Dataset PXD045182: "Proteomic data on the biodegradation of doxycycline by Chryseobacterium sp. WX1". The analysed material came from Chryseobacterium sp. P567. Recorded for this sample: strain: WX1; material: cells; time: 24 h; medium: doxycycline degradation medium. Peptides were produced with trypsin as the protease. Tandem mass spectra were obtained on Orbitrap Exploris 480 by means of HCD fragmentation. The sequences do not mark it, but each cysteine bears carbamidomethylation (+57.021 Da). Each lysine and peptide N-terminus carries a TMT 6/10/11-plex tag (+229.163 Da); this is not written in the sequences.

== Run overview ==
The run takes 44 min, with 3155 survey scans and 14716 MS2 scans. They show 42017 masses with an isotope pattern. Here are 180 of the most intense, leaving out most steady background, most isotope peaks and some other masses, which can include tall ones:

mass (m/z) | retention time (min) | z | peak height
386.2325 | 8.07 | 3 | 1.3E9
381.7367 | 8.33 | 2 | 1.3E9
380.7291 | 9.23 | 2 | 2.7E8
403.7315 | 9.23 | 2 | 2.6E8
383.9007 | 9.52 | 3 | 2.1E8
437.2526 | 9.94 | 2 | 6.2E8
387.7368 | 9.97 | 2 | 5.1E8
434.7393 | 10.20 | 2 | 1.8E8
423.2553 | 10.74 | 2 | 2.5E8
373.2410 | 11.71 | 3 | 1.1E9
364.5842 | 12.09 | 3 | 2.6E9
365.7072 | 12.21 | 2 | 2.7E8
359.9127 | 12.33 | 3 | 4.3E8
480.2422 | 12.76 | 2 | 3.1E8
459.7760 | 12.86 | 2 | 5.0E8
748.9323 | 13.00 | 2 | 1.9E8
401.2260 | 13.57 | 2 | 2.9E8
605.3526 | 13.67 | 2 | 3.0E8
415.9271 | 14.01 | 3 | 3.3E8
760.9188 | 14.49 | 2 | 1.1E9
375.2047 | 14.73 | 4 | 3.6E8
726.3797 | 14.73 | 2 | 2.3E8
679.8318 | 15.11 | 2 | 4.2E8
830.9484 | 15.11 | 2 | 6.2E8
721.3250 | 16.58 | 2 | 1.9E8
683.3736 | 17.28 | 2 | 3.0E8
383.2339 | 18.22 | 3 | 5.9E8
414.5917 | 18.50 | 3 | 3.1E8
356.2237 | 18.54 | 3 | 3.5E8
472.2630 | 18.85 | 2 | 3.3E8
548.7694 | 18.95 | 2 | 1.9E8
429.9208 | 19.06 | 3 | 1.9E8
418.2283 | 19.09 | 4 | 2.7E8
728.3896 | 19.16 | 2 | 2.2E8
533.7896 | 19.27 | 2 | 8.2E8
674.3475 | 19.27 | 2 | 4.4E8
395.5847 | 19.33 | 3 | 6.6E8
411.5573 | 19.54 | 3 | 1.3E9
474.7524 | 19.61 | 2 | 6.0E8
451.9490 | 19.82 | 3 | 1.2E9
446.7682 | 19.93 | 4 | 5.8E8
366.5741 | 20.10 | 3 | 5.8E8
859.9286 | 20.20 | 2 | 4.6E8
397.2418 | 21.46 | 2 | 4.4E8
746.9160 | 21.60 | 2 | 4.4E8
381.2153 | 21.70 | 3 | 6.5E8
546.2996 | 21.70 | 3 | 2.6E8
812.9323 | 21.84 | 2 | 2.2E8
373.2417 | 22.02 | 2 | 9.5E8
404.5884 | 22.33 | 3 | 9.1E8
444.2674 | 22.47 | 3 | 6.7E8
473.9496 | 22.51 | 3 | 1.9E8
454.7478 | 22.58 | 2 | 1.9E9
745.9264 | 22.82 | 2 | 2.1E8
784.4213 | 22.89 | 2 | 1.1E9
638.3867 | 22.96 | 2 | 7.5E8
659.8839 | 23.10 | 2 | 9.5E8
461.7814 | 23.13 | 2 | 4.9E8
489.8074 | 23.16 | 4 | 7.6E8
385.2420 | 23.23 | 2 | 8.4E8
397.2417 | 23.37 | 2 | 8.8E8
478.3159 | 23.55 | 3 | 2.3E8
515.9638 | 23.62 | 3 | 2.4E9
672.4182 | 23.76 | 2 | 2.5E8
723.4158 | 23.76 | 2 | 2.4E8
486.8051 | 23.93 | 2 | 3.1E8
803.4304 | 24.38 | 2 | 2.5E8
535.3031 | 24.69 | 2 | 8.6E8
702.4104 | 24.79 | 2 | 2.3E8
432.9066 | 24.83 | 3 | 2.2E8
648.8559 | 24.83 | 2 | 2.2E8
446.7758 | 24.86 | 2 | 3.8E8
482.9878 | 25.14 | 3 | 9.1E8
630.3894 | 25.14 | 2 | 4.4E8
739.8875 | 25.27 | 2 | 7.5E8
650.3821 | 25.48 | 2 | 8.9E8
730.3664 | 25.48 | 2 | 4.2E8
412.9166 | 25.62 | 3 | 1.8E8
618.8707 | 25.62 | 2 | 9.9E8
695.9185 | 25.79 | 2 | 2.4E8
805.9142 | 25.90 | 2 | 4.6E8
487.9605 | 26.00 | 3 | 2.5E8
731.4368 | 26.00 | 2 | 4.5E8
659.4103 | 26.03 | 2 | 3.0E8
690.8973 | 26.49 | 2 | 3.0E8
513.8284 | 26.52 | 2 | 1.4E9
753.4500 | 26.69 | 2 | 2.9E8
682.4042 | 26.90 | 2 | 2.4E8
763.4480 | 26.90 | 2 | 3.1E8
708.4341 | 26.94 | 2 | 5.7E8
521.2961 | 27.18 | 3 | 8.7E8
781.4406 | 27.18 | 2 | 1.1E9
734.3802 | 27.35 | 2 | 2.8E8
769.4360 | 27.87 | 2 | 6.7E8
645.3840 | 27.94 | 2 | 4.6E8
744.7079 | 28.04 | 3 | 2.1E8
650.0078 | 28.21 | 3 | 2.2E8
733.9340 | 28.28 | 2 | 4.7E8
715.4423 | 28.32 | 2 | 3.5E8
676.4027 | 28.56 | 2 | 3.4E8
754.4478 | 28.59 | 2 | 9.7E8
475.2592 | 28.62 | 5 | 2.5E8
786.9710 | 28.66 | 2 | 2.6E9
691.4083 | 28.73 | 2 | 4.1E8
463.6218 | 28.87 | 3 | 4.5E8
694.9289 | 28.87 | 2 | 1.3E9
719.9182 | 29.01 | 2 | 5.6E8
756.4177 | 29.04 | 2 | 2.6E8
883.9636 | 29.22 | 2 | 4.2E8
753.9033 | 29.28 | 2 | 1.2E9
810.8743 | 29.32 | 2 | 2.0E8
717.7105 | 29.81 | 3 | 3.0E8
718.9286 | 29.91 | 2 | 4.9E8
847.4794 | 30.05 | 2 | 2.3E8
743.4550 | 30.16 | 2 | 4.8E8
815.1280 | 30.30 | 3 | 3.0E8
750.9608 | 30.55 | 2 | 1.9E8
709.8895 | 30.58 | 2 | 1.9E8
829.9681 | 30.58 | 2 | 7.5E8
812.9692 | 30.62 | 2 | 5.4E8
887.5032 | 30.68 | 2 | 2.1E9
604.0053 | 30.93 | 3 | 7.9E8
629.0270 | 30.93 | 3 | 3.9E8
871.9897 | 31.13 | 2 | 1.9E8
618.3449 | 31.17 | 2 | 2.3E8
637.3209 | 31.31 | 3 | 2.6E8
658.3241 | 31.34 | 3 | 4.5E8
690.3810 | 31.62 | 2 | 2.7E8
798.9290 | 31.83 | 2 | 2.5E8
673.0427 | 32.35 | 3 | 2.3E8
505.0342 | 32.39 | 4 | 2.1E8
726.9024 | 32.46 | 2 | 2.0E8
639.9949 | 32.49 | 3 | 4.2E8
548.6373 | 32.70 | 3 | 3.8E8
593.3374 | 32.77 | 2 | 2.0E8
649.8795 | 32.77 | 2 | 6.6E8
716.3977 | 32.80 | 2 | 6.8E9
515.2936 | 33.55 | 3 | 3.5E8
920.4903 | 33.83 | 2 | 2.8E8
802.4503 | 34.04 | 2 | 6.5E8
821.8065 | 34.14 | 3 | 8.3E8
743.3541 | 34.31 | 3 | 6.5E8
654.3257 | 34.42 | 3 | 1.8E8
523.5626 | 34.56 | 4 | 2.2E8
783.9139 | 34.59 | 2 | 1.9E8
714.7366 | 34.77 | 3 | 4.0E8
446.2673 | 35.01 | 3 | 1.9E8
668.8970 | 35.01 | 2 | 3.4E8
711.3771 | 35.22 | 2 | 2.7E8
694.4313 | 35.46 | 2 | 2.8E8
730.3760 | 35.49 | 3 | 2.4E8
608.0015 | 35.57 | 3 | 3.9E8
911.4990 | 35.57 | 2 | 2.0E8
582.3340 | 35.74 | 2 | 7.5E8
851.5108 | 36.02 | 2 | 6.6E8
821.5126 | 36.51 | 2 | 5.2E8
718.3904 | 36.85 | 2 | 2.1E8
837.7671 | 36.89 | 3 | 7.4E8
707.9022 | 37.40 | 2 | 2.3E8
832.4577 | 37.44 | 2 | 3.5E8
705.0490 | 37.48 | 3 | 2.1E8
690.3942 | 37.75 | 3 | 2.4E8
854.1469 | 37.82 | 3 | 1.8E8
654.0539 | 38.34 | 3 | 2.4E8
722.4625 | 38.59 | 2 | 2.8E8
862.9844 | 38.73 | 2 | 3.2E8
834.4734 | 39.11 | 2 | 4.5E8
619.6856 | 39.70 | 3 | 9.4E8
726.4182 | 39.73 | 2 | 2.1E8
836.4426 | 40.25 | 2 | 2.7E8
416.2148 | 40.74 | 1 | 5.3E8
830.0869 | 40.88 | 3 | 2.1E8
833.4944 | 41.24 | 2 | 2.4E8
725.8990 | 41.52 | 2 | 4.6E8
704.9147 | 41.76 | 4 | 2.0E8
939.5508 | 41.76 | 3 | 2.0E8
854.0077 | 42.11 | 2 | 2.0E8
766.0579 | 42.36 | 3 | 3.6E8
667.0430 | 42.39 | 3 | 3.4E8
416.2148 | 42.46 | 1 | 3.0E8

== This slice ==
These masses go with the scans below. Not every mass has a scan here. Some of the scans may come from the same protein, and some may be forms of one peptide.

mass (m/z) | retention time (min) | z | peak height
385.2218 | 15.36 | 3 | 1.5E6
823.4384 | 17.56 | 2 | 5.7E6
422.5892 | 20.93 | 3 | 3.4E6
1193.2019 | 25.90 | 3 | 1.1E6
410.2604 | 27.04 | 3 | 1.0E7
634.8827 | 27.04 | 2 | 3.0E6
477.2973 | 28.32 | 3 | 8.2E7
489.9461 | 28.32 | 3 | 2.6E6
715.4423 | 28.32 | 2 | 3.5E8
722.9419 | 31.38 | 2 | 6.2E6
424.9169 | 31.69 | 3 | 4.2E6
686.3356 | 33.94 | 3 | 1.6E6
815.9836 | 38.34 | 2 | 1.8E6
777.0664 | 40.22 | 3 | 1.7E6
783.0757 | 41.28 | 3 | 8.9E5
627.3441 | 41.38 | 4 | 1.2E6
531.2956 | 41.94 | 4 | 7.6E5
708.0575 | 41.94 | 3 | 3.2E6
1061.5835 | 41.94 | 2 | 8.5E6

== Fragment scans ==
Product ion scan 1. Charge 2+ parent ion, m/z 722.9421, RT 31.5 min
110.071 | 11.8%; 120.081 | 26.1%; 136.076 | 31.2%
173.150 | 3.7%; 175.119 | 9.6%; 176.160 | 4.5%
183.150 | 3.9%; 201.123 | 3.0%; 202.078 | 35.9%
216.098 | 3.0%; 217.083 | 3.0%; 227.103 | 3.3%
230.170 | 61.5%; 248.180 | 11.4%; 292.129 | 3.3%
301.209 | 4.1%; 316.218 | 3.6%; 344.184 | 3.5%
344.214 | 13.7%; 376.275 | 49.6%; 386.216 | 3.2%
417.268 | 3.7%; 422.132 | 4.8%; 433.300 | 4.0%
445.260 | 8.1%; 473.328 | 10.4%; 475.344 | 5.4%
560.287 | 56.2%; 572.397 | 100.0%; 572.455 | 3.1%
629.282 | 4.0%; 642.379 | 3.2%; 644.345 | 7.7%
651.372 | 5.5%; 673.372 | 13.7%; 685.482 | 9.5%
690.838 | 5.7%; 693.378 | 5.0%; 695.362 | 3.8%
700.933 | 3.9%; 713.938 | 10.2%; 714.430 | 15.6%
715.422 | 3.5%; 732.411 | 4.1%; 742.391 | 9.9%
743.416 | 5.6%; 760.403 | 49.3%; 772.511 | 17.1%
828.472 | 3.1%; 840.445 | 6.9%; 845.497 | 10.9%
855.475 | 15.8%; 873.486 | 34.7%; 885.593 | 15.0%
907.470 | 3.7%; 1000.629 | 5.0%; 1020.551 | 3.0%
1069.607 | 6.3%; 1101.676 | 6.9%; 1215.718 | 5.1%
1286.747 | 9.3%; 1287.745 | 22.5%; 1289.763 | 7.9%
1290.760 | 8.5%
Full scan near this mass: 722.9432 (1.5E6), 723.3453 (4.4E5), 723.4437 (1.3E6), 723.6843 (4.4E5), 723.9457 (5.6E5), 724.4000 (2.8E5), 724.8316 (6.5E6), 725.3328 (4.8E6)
Fragment matches: y1 +K (376.275); y2 +V (475.344); y3 +P (572.397); y4 +I (685.482); y5 +S (772.511); y6 +I (885.593); y7 +D (1000.629); y8 +T (1101.676); b1 +N (344.214); b2 +T (445.260); b3 +D (560.287); b4 +I (673.372); b5 +S (760.403); b6 +I (873.486); b8 +PV (1069.607); b5-H2O (742.391); b6-H2O (855.475); a1 (316.218); a2 (417.268); a5 (732.411); a6 (845.497); precursor-H2O++ (713.938); precursor-NH3++ (714.430); int IS (201.123); int TD (217.083); whole tag (230.170)
First choice: NTDISIPVK (99%)
From: Aminopeptidase (EU348_06565, A0A411DTV5, Chryseobacterium indologenes)

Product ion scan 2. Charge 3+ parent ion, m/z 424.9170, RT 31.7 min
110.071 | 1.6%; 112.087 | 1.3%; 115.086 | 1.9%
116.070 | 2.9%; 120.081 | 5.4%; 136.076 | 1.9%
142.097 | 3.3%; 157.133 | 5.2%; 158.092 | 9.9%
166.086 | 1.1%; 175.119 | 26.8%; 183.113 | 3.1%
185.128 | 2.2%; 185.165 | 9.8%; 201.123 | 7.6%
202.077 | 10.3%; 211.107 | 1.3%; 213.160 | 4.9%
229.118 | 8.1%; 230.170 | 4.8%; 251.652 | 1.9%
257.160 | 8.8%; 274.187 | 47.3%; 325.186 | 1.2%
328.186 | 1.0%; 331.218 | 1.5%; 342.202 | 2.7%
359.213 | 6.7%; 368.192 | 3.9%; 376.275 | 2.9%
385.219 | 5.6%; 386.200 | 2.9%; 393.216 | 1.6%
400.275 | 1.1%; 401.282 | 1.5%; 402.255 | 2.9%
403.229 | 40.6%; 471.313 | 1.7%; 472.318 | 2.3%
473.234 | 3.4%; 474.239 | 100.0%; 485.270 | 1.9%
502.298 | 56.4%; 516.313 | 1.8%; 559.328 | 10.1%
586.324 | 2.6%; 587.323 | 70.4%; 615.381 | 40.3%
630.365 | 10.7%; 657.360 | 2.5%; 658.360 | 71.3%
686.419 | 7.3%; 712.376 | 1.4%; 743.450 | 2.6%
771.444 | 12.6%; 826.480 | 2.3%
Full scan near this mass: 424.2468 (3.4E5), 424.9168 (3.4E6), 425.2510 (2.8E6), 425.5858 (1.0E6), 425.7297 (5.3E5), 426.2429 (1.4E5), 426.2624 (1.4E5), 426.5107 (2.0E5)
Fragment matches: y1 +R (175.119); y2 +V (274.187); y3 +E (403.229); y4 +V (502.298); y4++ (251.652); y5 +L (615.381); y6 +A (686.419); b1 +E (359.213); b2 +D (474.239); b3 +L (587.323); b4 +A (658.360); b5 +L (771.444); y1-NH3 (158.092); y2-NH3 (257.160); y3-H2O (385.219); y3-NH3 (386.200); y4-NH3 (485.270); a1 (331.218); a3 (559.328); a4 (630.365); a5 (743.450); int LA-CO (157.133); int LA (185.128); int LV-CO (185.165); int DL-CO (201.123); int LV (213.160); int DL (229.118); int VEV (328.186); int LVE (342.202); Imm-R-NH3 (112.087); whole tag (230.170)
First choice: EDLALVEVR (99%)
From: DNA-directed RNA polymerase subunit beta' (rpoC, A0A411DI51, Chryseobacterium indologenes)

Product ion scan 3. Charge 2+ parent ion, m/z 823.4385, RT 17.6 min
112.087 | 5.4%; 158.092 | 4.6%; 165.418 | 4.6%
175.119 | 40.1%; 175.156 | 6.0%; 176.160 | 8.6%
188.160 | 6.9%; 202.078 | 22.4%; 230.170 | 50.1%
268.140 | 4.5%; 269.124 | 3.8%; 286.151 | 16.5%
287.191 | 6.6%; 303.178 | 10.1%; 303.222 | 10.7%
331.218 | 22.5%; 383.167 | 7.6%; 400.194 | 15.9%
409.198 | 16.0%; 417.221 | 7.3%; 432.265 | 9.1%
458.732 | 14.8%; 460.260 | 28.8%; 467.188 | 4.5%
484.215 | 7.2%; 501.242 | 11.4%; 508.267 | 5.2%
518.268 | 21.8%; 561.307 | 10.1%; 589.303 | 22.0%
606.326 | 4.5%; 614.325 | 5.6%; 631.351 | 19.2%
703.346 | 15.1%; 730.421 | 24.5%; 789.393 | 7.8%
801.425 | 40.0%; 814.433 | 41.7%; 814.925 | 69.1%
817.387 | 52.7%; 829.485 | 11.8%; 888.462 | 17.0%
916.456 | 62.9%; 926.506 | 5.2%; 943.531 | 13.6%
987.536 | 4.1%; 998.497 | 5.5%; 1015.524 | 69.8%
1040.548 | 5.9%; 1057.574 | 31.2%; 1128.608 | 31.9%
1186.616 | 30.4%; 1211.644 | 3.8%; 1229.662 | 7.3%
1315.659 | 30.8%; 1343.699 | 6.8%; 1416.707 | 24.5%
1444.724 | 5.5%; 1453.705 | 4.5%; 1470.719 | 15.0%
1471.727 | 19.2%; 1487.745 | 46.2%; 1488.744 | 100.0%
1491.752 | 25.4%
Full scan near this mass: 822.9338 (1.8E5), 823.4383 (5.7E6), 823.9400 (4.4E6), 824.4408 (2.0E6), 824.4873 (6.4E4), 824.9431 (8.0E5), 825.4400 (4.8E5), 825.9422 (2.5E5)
Fragment matches: y1 +R (175.119); y2 +Q (303.178); y3 +N (417.221); y4 +T (518.268); y5 +I (631.351); y6 +V (730.421); y7 +V (829.485); y8 +N (943.531); y9 +N (1057.574); y10 +E (1186.616); y11 +E (1315.659); b1 +T (331.218); b2 +E (460.260); b3 +E (589.303); b4 +N (703.346); b5 +N (817.387); b6 +V (916.456); b7 +V (1015.524); b8 +I (1128.608); b9 +T (1229.662); b10 +N (1343.699); y1-NH3 (158.092); y2-NH3 (286.151); y3-NH3 (400.194); y4-NH3 (501.242); y5-NH3 (614.325); y8-NH3 (926.506); y9-NH3 (1040.548); b7-NH3 (998.497); b9-H2O (1211.644); a1 (303.222); a2 (432.265); a3 (561.307); a5 (789.393); a6 (888.462); a7 (987.536); precursor-H2O++ (814.433); precursor-NH3++ (814.925); Imm-R-NH3 (112.087); whole tag (230.170)
First choice: TEENNVVITNQR (99%)
From: tRNA modification GTPase MnmE (mnmE, A0A411DKM1, Chryseobacterium indologenes)

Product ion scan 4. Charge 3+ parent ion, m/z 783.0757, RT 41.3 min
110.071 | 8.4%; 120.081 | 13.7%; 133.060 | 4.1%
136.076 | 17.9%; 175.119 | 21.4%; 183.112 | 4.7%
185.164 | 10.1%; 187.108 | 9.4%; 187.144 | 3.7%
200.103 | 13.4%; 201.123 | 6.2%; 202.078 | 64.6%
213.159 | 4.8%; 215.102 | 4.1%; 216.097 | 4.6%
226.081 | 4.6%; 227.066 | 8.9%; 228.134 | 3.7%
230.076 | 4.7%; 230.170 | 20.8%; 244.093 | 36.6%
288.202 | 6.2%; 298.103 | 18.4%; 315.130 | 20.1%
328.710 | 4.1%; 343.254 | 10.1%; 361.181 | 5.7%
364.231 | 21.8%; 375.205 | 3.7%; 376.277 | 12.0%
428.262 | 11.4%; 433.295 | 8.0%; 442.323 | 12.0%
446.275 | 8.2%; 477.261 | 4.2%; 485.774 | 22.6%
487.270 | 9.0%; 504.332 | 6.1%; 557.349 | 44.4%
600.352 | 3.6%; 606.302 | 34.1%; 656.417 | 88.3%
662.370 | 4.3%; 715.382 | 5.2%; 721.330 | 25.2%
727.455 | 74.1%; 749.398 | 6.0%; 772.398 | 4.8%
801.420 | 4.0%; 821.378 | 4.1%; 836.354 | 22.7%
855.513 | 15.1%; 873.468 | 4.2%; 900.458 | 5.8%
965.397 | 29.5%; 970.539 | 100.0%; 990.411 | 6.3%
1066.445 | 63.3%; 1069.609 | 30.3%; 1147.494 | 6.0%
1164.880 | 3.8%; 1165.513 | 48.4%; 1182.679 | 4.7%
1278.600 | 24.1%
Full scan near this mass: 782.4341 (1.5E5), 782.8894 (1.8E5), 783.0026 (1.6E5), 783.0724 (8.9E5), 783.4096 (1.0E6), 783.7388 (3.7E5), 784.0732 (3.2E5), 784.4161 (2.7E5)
Fragment matches: y1 +R (175.119); y2 +L (288.202); y4 +GT (446.275); y5 +C (606.302); y6 +D (721.330); y7 +D (836.354); y8 +E (965.397); y9 +T (1066.445); y10 +V (1165.513); y11 +I (1278.600); b1 +L (343.254); b2 +V (442.323); b3 +D (557.349); b4 +V (656.417); b5 +A (727.455); b6 +Q (855.513); b7 +D (970.539); b8 +V (1069.609); y4-H2O (428.262); y10-H2O (1147.494); int VT-H2O (183.112); int VI-CO (185.164); int VD-CO (187.108); int AQ (200.103); int VT (201.123); int VI (213.159); int VD (215.102); int QD-CO (216.097); int QD (244.093); int AQD (315.130); whole tag (230.170)
First choice: LVDVAQDVIVTEDDCGTLR (90%)
From: DNA-directed RNA polymerase subunit beta' (rpoC, A0A411DI51, Chryseobacterium indologenes)

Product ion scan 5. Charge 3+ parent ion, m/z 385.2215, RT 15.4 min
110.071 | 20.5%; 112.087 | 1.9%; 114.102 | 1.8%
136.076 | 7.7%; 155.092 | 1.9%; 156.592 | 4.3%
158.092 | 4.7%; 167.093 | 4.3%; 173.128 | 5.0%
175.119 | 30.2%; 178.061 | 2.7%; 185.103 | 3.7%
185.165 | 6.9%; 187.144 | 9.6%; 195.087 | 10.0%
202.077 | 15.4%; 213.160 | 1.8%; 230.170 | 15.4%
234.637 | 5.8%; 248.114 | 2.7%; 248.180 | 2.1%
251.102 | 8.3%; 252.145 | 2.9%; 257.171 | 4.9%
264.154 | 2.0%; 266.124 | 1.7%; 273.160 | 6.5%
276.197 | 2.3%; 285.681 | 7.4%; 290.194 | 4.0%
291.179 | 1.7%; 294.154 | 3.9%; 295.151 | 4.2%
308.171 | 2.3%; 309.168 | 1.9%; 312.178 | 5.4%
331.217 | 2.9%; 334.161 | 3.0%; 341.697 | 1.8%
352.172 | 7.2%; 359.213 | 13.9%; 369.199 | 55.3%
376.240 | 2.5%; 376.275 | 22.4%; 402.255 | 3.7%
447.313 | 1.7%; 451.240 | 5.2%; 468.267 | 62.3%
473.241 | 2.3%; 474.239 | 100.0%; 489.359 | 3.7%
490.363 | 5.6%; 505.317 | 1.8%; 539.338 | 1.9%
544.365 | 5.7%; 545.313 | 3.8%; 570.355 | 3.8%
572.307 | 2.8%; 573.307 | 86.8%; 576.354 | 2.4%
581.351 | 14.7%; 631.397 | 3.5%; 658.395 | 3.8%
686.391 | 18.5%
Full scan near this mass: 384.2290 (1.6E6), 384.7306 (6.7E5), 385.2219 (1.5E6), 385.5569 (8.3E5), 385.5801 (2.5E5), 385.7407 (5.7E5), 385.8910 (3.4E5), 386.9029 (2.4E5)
Fragment matches: y1 +R (175.119); y2 +H (312.178); y2++ (156.592); y3 +G (369.199); y3++ (185.103); y4 +V (468.267); y4++ (234.637); y5 +I (581.351); y5++ (291.179); b1 +E (359.213); b2 +N[Deamidated] (474.239); b3 +V (573.307); b4 +I (686.391); y1-NH3 (158.092); y2-NH3 (295.151); y3-NH3 (352.172); y4-NH3 (451.240); a1 (331.217); a3 (545.313); a4 (658.395); int GH-CO (167.093); int VI-CO (185.165); int GH (195.087); int VI (213.160); int VGH (294.154); Imm-H (110.071); Imm-R-NH3 (112.087); whole tag (230.170)
First choice: EN[Deamidated]VIVGHR (99%)
From: DNA-directed RNA polymerase subunit beta' (rpoC, A0A411DI51, Chryseobacterium indologenes)

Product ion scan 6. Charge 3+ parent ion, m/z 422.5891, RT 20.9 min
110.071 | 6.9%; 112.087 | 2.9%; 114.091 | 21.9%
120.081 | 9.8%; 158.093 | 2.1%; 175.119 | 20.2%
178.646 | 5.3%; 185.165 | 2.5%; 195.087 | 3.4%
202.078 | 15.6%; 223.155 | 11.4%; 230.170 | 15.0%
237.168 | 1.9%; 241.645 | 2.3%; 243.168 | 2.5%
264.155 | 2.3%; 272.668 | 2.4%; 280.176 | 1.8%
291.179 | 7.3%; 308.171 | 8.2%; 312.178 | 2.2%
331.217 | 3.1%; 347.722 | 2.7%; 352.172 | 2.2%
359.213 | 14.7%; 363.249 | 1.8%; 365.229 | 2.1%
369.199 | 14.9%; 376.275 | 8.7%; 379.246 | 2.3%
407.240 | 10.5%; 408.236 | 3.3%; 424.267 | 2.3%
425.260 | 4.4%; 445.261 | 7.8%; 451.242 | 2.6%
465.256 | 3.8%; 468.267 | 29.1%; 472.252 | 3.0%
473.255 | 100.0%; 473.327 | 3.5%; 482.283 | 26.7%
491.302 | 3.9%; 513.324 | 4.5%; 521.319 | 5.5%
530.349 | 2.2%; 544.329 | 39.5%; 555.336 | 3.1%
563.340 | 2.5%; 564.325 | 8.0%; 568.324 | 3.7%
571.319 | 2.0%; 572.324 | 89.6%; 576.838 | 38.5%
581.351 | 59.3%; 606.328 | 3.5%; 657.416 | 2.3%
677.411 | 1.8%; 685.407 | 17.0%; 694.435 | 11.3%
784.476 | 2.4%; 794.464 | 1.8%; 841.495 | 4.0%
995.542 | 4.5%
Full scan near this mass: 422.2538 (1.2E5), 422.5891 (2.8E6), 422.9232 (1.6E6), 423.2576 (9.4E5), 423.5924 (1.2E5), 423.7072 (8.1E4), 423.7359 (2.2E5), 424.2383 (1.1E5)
Fragment matches: y3 +HRI (425.260); y4 +G (482.283); y4++ (241.645); y5 +V (581.351); y5++ (291.179); y6 +I (694.435); y6++ (347.722); b1 +E (359.213); b2 +N (473.255); b3 +V (572.324); b4 +I (685.407); b5 +V (784.476); b6 +G (841.495); y1-H2O (114.091); y3-NH3 (408.236); y4-NH3 (465.256); y5-NH3 (564.325); y6-NH3 (677.411); a1 (331.217); a2 (445.261); a3 (544.329); a4 (657.416); int GH (195.087); int IVGH (407.240); Imm-H (110.071); Imm-R-NH3 (112.087); whole tag (230.170)
First choice: ENVIVGHRI (99%)
From: DNA-directed RNA polymerase subunit beta' (rpoC, A0A411DI51, Chryseobacterium indologenes)

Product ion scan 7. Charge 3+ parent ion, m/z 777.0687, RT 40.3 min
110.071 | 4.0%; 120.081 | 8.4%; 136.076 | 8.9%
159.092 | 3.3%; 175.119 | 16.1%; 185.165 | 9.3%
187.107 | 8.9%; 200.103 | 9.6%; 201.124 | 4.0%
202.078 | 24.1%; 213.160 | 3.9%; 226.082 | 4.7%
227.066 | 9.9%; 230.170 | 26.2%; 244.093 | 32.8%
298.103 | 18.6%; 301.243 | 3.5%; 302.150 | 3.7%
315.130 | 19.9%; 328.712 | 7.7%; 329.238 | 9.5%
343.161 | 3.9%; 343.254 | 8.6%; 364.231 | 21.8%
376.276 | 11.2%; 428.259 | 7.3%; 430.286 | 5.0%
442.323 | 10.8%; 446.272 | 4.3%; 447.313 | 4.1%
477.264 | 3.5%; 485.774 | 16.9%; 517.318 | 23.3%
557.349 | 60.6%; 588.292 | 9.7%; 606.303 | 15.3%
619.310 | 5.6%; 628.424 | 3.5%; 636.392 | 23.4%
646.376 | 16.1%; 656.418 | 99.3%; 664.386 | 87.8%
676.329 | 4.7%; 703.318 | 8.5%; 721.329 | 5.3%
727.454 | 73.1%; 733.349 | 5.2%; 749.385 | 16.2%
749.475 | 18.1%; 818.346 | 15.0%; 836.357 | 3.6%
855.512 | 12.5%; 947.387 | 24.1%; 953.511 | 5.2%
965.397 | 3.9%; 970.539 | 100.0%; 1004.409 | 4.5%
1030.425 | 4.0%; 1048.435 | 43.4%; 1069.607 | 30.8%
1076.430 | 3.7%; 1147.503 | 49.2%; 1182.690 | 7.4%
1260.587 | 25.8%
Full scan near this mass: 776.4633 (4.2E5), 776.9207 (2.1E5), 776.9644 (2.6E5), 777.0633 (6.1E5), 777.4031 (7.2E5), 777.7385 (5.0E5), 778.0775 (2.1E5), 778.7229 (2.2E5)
Fragment matches: -
First choice: unidentified

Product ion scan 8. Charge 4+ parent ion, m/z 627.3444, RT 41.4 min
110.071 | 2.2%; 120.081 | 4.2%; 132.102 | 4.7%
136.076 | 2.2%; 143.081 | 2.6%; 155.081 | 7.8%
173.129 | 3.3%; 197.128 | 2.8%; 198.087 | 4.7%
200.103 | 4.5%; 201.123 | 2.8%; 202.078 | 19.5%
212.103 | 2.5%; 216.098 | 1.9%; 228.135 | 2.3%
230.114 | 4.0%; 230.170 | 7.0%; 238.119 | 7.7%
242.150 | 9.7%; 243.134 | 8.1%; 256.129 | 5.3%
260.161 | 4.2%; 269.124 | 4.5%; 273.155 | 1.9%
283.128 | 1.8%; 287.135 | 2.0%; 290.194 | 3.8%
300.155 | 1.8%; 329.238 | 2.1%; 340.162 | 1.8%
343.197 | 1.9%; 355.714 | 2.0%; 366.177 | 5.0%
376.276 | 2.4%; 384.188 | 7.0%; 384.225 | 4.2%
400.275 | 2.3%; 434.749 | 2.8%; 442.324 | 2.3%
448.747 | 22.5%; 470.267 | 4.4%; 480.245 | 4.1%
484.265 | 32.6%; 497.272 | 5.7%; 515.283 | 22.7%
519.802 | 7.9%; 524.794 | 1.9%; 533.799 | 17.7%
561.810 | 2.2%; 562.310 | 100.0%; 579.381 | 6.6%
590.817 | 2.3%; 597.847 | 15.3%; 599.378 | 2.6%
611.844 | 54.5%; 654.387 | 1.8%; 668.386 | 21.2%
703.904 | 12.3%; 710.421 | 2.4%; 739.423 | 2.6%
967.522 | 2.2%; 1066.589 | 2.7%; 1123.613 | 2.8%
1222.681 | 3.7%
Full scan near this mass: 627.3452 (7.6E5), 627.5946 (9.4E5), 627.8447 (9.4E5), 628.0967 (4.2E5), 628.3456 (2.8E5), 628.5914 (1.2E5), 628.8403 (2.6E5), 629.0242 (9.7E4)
Fragment matches: y1 +L (132.102); y2 +Q (260.161); y5 +PGT (515.283); b1 +V (329.238); b2 +I (442.324); b3 +H (579.381); b3++ (290.194); b4 +M (710.421); b4++ (355.714); b5++ +G (384.225); b6++ +E (448.747); b7 +A (967.522); b7++ (484.265); b8 +V (1066.589); b8++ (533.799); b9 +G (1123.613); b9++ (562.310); b10 +V (1222.681); b10++ (611.844); b11++ +I (668.386); b12++ +A (703.904); b13++ +A (739.423); y2-H2O (242.150); y2-NH3 (243.134); y3-H2O (343.197); y5-H2O (497.272); b8-H2O++ (524.794); int AA (143.081); int PG (155.081); int SI-CO (173.129); int QS-H2O (198.087); int AQ (200.103); int SI (201.123); int TQ-H2O (212.103); int QS (216.098); int AVG (228.135); int TQ (230.114); int PGT-H2O (238.119); int PGT (256.129); int AQS-H2O (269.124); int AQS (287.135); int EAV (300.155); int PGTQ (384.188); Imm-H (110.071); whole tag (230.170)
First choice: VIHMGEAVGVIAAQSIGEPGTQL (99%)
From: DNA-directed RNA polymerase subunit beta' (rpoC, A0A411DI51, Chryseobacterium indologenes)

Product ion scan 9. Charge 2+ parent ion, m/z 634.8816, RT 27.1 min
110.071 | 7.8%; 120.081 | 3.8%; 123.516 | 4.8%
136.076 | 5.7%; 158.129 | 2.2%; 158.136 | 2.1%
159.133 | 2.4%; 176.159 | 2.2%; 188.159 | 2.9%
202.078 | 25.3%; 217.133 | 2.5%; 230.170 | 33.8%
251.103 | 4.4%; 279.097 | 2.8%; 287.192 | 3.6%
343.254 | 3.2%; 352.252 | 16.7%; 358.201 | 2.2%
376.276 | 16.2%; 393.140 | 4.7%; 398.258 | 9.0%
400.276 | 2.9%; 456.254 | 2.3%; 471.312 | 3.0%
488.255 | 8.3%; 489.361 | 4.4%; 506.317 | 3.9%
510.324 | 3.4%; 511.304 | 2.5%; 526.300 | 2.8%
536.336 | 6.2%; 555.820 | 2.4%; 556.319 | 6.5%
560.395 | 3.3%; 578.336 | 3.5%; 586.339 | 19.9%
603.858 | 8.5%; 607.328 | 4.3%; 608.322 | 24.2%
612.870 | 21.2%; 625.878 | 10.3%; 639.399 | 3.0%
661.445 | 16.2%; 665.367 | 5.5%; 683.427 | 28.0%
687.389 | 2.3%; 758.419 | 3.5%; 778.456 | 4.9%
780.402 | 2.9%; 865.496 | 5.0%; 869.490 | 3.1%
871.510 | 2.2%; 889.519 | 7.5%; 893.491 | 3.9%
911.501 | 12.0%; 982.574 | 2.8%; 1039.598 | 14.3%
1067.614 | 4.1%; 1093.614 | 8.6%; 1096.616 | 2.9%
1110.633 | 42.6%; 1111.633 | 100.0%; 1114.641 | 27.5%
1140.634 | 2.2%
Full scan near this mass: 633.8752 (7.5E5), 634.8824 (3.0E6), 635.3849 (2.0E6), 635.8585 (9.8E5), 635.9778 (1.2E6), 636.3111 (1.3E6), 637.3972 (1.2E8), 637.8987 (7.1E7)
Fragment matches: y1 +K (376.276); y2 +L (489.361); y3 +A (560.395); y4 +T (661.445); y6 +AD[Cation:Na] (869.490); y7 +L (982.574); b1 +G (287.192); b2 +L (400.276); b3 +A (471.312); b4 +D[Cation:Na] (608.322); b6 +TA (780.402); b7 +L (893.491); a7 (865.496); precursor-H2O++ (625.878); whole tag (230.170)
First choice: GLADTALK with a sodium ion in place of a proton (+21.982 Da) (unlocalised) (90%)
From: DNA-directed RNA polymerase subunit beta' (rpoC, A0A411DI51, Chryseobacterium indologenes)

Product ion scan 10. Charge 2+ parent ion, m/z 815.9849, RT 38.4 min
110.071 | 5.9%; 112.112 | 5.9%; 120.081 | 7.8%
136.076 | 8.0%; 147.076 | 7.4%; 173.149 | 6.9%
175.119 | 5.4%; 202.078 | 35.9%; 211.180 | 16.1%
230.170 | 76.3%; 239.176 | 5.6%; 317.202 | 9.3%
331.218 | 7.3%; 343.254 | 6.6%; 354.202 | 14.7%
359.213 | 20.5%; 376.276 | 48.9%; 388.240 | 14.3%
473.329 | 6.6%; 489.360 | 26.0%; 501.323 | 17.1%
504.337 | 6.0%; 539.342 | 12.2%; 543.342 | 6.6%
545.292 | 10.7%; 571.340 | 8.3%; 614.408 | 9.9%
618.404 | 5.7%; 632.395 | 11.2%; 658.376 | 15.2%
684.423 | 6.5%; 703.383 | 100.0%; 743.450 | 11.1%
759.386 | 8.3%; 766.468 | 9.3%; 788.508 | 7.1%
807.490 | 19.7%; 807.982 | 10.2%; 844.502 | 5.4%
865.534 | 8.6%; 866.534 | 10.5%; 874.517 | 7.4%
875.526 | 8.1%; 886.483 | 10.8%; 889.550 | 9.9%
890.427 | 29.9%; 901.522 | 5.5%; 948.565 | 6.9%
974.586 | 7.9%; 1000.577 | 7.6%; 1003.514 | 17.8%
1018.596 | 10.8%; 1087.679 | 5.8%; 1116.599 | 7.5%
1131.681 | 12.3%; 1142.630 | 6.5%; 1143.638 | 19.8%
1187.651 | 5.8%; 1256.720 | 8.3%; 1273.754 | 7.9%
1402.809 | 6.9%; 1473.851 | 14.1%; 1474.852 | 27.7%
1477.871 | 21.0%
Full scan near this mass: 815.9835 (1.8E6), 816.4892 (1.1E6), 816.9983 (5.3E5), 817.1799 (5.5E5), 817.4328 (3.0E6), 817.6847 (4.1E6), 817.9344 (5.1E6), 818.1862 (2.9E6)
Fragment matches: y1 +K (376.276); y2 +Q (504.337); y3 +Q (632.395); y5 +EI (874.517); b1 +E (359.213); b2 +W (545.292); b3 +L (658.376); b5 +VE (886.483); a1 (331.218); whole tag (230.170); y5 13C (875.526)
First choice: EWLVEIQQK (99%)
From: Sel1 repeat family protein (EU348_11025, A0A411DMV6, Chryseobacterium indologenes)

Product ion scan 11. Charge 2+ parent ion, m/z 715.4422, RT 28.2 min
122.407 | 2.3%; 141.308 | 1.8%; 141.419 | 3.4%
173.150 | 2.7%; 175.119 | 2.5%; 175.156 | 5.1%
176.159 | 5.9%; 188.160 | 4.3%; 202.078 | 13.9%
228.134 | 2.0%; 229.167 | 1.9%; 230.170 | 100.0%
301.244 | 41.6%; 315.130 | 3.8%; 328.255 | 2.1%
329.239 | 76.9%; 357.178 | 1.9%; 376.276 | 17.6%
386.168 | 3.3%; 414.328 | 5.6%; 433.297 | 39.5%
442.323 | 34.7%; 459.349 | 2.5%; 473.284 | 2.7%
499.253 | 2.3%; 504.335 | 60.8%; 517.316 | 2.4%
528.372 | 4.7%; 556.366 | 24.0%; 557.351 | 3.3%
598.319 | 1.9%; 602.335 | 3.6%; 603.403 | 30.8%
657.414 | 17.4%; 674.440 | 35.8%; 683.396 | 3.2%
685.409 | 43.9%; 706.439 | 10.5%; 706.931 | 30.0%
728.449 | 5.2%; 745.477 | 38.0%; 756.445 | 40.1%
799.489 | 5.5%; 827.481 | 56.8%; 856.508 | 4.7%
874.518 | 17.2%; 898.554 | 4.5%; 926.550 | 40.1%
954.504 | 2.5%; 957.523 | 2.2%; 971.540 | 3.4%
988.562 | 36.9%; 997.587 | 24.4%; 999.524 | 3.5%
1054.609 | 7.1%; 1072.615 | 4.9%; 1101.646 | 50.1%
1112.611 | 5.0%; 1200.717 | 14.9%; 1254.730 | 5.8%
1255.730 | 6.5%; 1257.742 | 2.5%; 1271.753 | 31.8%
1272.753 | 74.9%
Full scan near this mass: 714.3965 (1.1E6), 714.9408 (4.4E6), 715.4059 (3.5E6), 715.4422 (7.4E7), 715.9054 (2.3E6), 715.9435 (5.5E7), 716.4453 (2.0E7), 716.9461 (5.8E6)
Fragment matches: y1 +K (376.276); y2 +G (433.297); y3 +A (504.335); y4 +V (603.403); y5 +A (674.440); y6 +A (745.477); y7 +E (874.518); y8 +N (988.562); y9 +L (1101.646); b1 +V (329.239); b2 +L (442.323); b3 +N (556.366); b4 +E (685.409); b5 +A (756.445); b6 +A (827.481); b7 +V (926.550); b8 +A (997.587); b9 +G (1054.609); y5-NH3 (657.414); y6-NH3 (728.449); y7-H2O (856.508); y8-NH3 (971.540); a1 (301.244); a2 (414.328); a3 (528.372); a6 (799.489); a7 (898.554); precursor-H2O++ (706.439); precursor-NH3++ (706.931); int LN (228.134); int NEA (315.130); int LNE (357.178); int NEAA (386.168); whole tag (230.170)
First choice: VLNEAAVAGK (99%)
From: DNA-directed RNA polymerase subunit beta' (rpoC, A0A411DI51, Chryseobacterium indologenes)

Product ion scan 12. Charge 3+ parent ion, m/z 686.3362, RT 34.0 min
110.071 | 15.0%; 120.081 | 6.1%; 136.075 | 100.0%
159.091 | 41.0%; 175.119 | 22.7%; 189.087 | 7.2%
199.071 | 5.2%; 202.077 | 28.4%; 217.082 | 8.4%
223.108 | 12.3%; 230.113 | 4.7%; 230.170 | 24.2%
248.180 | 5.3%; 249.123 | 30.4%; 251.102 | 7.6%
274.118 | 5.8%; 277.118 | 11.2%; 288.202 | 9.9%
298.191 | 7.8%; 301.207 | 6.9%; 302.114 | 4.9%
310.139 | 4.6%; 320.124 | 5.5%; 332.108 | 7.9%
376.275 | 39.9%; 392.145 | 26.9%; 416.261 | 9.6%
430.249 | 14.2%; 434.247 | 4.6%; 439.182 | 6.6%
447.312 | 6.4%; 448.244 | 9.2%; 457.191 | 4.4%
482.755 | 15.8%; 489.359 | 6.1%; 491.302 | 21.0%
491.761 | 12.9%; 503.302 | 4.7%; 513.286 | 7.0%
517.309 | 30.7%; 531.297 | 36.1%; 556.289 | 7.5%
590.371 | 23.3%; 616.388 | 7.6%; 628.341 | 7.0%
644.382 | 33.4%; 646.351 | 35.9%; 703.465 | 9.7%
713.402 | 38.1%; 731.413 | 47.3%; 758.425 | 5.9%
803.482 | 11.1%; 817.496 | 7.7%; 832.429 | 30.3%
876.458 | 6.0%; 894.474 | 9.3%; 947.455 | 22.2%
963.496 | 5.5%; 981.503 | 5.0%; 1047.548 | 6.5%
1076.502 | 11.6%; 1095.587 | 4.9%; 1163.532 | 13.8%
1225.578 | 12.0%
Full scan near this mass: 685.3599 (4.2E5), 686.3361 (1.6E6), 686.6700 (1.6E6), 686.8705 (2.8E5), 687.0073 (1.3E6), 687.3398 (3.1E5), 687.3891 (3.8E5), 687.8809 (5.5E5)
Fragment matches: y1 +R (175.119); y2 +L (288.202); y3 +Q (416.261); y4 +T (517.309); y5 +E (646.351); y6 +W (832.429); y7 +D (947.455); y8 +E (1076.502); y9 +S (1163.532); b1 +A (301.207); b2 +E (430.249); b3 +T (531.297); b4 +L (644.382); b5 +S (731.413); b6 +Y (894.474); b7 +S (981.503); b9 +ED (1225.578); y5-H2O (628.341); b3-H2O (513.286); b5-H2O (713.402); b6-H2O (876.458); b7-H2O (963.496); a3 (503.302); a4 (616.388); int SE-CO (189.087); int SE-H2O (199.071); int SE (217.082); int SY-CO (223.108); int TQ (230.113); int SY (251.102); int DW-CO (274.118); int DW (302.114); int SED (332.108); Imm-Y (136.075); Imm-W (159.091); whole tag (230.170)
First choice: AETLSYSEDWETQLR (99%)
From: Anhydro-N-acetylmuramic acid kinase (EU348_03510, A0A411DIV2, Chryseobacterium indologenes)

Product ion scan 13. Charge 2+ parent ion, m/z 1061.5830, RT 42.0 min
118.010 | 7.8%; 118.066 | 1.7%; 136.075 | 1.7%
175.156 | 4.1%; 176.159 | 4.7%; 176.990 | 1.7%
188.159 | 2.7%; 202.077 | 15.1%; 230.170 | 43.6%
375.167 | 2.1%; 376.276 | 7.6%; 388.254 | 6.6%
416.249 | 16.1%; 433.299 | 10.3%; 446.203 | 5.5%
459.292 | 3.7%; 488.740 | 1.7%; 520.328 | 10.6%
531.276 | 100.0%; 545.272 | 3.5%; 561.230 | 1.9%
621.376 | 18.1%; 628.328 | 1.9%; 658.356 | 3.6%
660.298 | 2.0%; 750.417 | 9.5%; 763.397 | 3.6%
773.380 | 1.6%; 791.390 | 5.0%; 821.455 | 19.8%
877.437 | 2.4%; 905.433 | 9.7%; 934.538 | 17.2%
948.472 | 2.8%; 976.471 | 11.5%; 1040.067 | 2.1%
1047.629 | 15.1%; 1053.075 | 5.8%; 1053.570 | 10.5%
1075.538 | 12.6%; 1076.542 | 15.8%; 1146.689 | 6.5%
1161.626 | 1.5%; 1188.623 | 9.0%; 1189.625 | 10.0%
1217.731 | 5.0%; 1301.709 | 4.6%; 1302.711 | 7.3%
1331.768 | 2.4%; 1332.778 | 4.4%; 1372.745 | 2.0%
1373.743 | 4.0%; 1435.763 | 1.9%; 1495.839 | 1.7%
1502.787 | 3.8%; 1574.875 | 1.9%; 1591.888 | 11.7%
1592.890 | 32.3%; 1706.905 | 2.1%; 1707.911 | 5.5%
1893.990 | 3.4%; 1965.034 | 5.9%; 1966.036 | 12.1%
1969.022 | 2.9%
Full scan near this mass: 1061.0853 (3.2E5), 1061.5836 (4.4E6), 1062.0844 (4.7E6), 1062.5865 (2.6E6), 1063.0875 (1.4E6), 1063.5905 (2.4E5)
Fragment matches: y1 +K (376.276); y2 +G (433.299); y3 +S (520.328); y4 +T (621.376); y5 +E (750.417); y6 +A (821.455); y7 +I (934.538); y8 +I (1047.629); y9 +V (1146.689); y10 +A (1217.731); y11 +N (1331.768); y13 +PY (1591.888); y14 +D (1706.905); b1 +W (416.249); b2 +D (531.276); b3 +P (628.328); b4 +Y (791.390); b5 +N (905.433); b6 +A (976.471); b7 +V (1075.538); b8 +I (1188.623); b9 +I (1301.709); b10 +A (1372.745); b4-H2O (773.380); a1 (388.254); a4 (763.397); a5 (877.437); a6 (948.472); precursor-NH3++ (1053.075); int PYN (375.167); int PYNA (446.203); int PYNAV (545.272); int PYNAVI (658.356); Imm-Y (136.075); whole tag (230.170); precursor-NH3++ 13C (1053.570); b7 13C (1076.542); b8 13C (1189.625); b9 13C (1302.711)
First choice: WDPYNAVIIAETSGK (99%)
From: DNA-directed RNA polymerase subunit beta' (rpoC, A0A411DI51, Chryseobacterium indologenes)

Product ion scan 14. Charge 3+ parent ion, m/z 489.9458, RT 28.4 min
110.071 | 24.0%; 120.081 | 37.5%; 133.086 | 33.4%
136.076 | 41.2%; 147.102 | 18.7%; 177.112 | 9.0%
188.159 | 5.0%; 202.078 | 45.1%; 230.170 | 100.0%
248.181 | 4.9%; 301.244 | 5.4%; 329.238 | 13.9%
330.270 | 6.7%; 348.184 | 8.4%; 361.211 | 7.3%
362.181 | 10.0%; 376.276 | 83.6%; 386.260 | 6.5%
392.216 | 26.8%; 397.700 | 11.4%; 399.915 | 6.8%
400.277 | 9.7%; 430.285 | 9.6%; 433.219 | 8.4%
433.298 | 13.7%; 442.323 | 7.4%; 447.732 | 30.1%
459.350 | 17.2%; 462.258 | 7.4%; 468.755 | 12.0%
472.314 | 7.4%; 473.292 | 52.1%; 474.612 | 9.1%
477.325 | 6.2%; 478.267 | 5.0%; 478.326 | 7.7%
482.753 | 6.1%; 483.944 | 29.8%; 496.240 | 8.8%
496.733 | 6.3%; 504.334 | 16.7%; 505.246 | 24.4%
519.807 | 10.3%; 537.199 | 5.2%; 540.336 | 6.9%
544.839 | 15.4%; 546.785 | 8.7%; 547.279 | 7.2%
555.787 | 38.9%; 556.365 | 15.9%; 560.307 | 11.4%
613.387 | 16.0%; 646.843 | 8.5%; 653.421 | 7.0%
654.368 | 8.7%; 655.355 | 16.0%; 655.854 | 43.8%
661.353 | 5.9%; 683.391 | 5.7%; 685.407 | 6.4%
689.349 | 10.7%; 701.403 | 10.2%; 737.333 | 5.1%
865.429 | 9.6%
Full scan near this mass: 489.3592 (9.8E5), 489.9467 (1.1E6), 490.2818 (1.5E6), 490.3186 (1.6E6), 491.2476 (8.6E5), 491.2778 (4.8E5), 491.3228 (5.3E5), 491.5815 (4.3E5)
Fragment matches: -
First choice: not identified

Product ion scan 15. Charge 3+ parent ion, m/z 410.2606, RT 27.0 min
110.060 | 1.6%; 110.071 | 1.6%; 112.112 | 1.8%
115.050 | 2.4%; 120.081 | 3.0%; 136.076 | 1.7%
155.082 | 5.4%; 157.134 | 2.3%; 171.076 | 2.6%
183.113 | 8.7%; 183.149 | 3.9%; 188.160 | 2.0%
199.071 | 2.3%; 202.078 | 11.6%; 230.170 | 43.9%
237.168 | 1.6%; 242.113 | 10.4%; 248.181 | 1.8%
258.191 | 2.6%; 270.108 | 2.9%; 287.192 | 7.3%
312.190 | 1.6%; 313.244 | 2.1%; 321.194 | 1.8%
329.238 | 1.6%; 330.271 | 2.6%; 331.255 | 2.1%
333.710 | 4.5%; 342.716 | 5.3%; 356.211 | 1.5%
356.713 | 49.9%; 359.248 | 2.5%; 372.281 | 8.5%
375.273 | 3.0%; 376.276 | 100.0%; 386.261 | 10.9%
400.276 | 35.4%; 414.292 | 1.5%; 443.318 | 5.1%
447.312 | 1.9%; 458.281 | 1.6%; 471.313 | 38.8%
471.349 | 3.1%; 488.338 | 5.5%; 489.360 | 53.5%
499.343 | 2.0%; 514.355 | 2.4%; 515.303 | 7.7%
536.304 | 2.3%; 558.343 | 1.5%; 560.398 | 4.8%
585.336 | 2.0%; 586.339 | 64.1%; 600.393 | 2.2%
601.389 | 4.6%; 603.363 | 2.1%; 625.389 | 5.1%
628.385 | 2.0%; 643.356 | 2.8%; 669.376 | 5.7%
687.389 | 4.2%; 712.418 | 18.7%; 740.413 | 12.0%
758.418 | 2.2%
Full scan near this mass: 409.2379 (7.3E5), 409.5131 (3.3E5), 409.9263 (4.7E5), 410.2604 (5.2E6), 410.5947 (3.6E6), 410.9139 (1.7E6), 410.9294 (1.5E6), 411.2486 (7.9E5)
Against scan 9, the neutral mass is about 39.99 Da lighter. Recurring here: scan 9's b1, b2, b3, y1, y2 and y3. Moved by the same mass: that scan's b6 to 740.413.
Fragment matches: y1 +K (376.276); y2 +L (489.360); y3 +A (560.398); b1 +G (287.192); b2 +L (400.276); b3 +A (471.313); b4 +D (586.339); b5 +T[Dehydrated] (669.376); b6 +A (740.413); y1-NH3 (359.248); y2-H2O (471.349); a2 (372.281); a3 (443.318); a4 (558.343); a6 (712.418); int T[Dehydrated]A (155.082); int DT[Dehydrated]-CO (171.076); int DT[Dehydrated] (199.071); int ADT[Dehydrated] (270.108); whole tag (230.170)
First choice: GLADT[Dehydrated]ALK (90%)
From: DNA-directed RNA polymerase subunit beta' (rpoC, A0A411DI51, Chryseobacterium indologenes)

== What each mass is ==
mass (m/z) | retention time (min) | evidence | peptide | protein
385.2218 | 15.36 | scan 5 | EN[Deamidated]VIVGHR | rpoC
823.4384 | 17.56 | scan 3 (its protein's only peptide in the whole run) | TEENNVVITNQR | mnmE (rests on one peptide)
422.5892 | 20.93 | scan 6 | ENVIVGHRI | rpoC
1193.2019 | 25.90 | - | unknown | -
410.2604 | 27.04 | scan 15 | GLADT[Dehydrated]ALK | rpoC
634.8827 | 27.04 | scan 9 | GLADTALK + a sodium ion in place of a proton (+21.982 Da) (site open) | rpoC
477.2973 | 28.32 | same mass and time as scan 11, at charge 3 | VLNEAAVAGK | rpoC
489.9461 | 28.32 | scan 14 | unknown | -
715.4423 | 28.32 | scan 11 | VLNEAAVAGK | rpoC
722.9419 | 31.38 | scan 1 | NTDISIPVK | Aminopeptidase (A0A411DTV5)
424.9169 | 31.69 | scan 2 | EDLALVEVR | rpoC
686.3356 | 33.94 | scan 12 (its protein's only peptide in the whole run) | AETLSYSEDWETQLR | Anhydro-N-acetylmuramic acid kinase (A0A411DIV2) (rests on one peptide)
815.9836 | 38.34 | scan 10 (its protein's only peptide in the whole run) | EWLVEIQQK | Sel1 repeat family protein (A0A411DMV6) (rests on one peptide)
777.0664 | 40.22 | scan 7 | unknown | -
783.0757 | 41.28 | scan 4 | LVDVAQDVIVTEDDCGTLR | rpoC
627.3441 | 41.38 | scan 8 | VIHMGEAVGVIAAQSIGEPGTQL | rpoC
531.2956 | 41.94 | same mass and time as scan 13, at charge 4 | WDPYNAVIIAETSGK | rpoC
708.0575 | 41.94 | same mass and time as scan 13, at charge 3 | WDPYNAVIIAETSGK | rpoC
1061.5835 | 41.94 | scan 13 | WDPYNAVIIAETSGK | rpoC

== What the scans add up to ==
- Scans 2, 4, 5, 6, 8, 9, 11, 13 and 15: 8 peptides of DNA-directed RNA polymerase subunit beta' (rpoC, A0A411DI51, Chryseobacterium indologenes). These scans cover residues 789-796, 807-825, 915-937, 1033-1047, 1327-1335, 1371-1380 and 1389-1397 of its 1421 residues.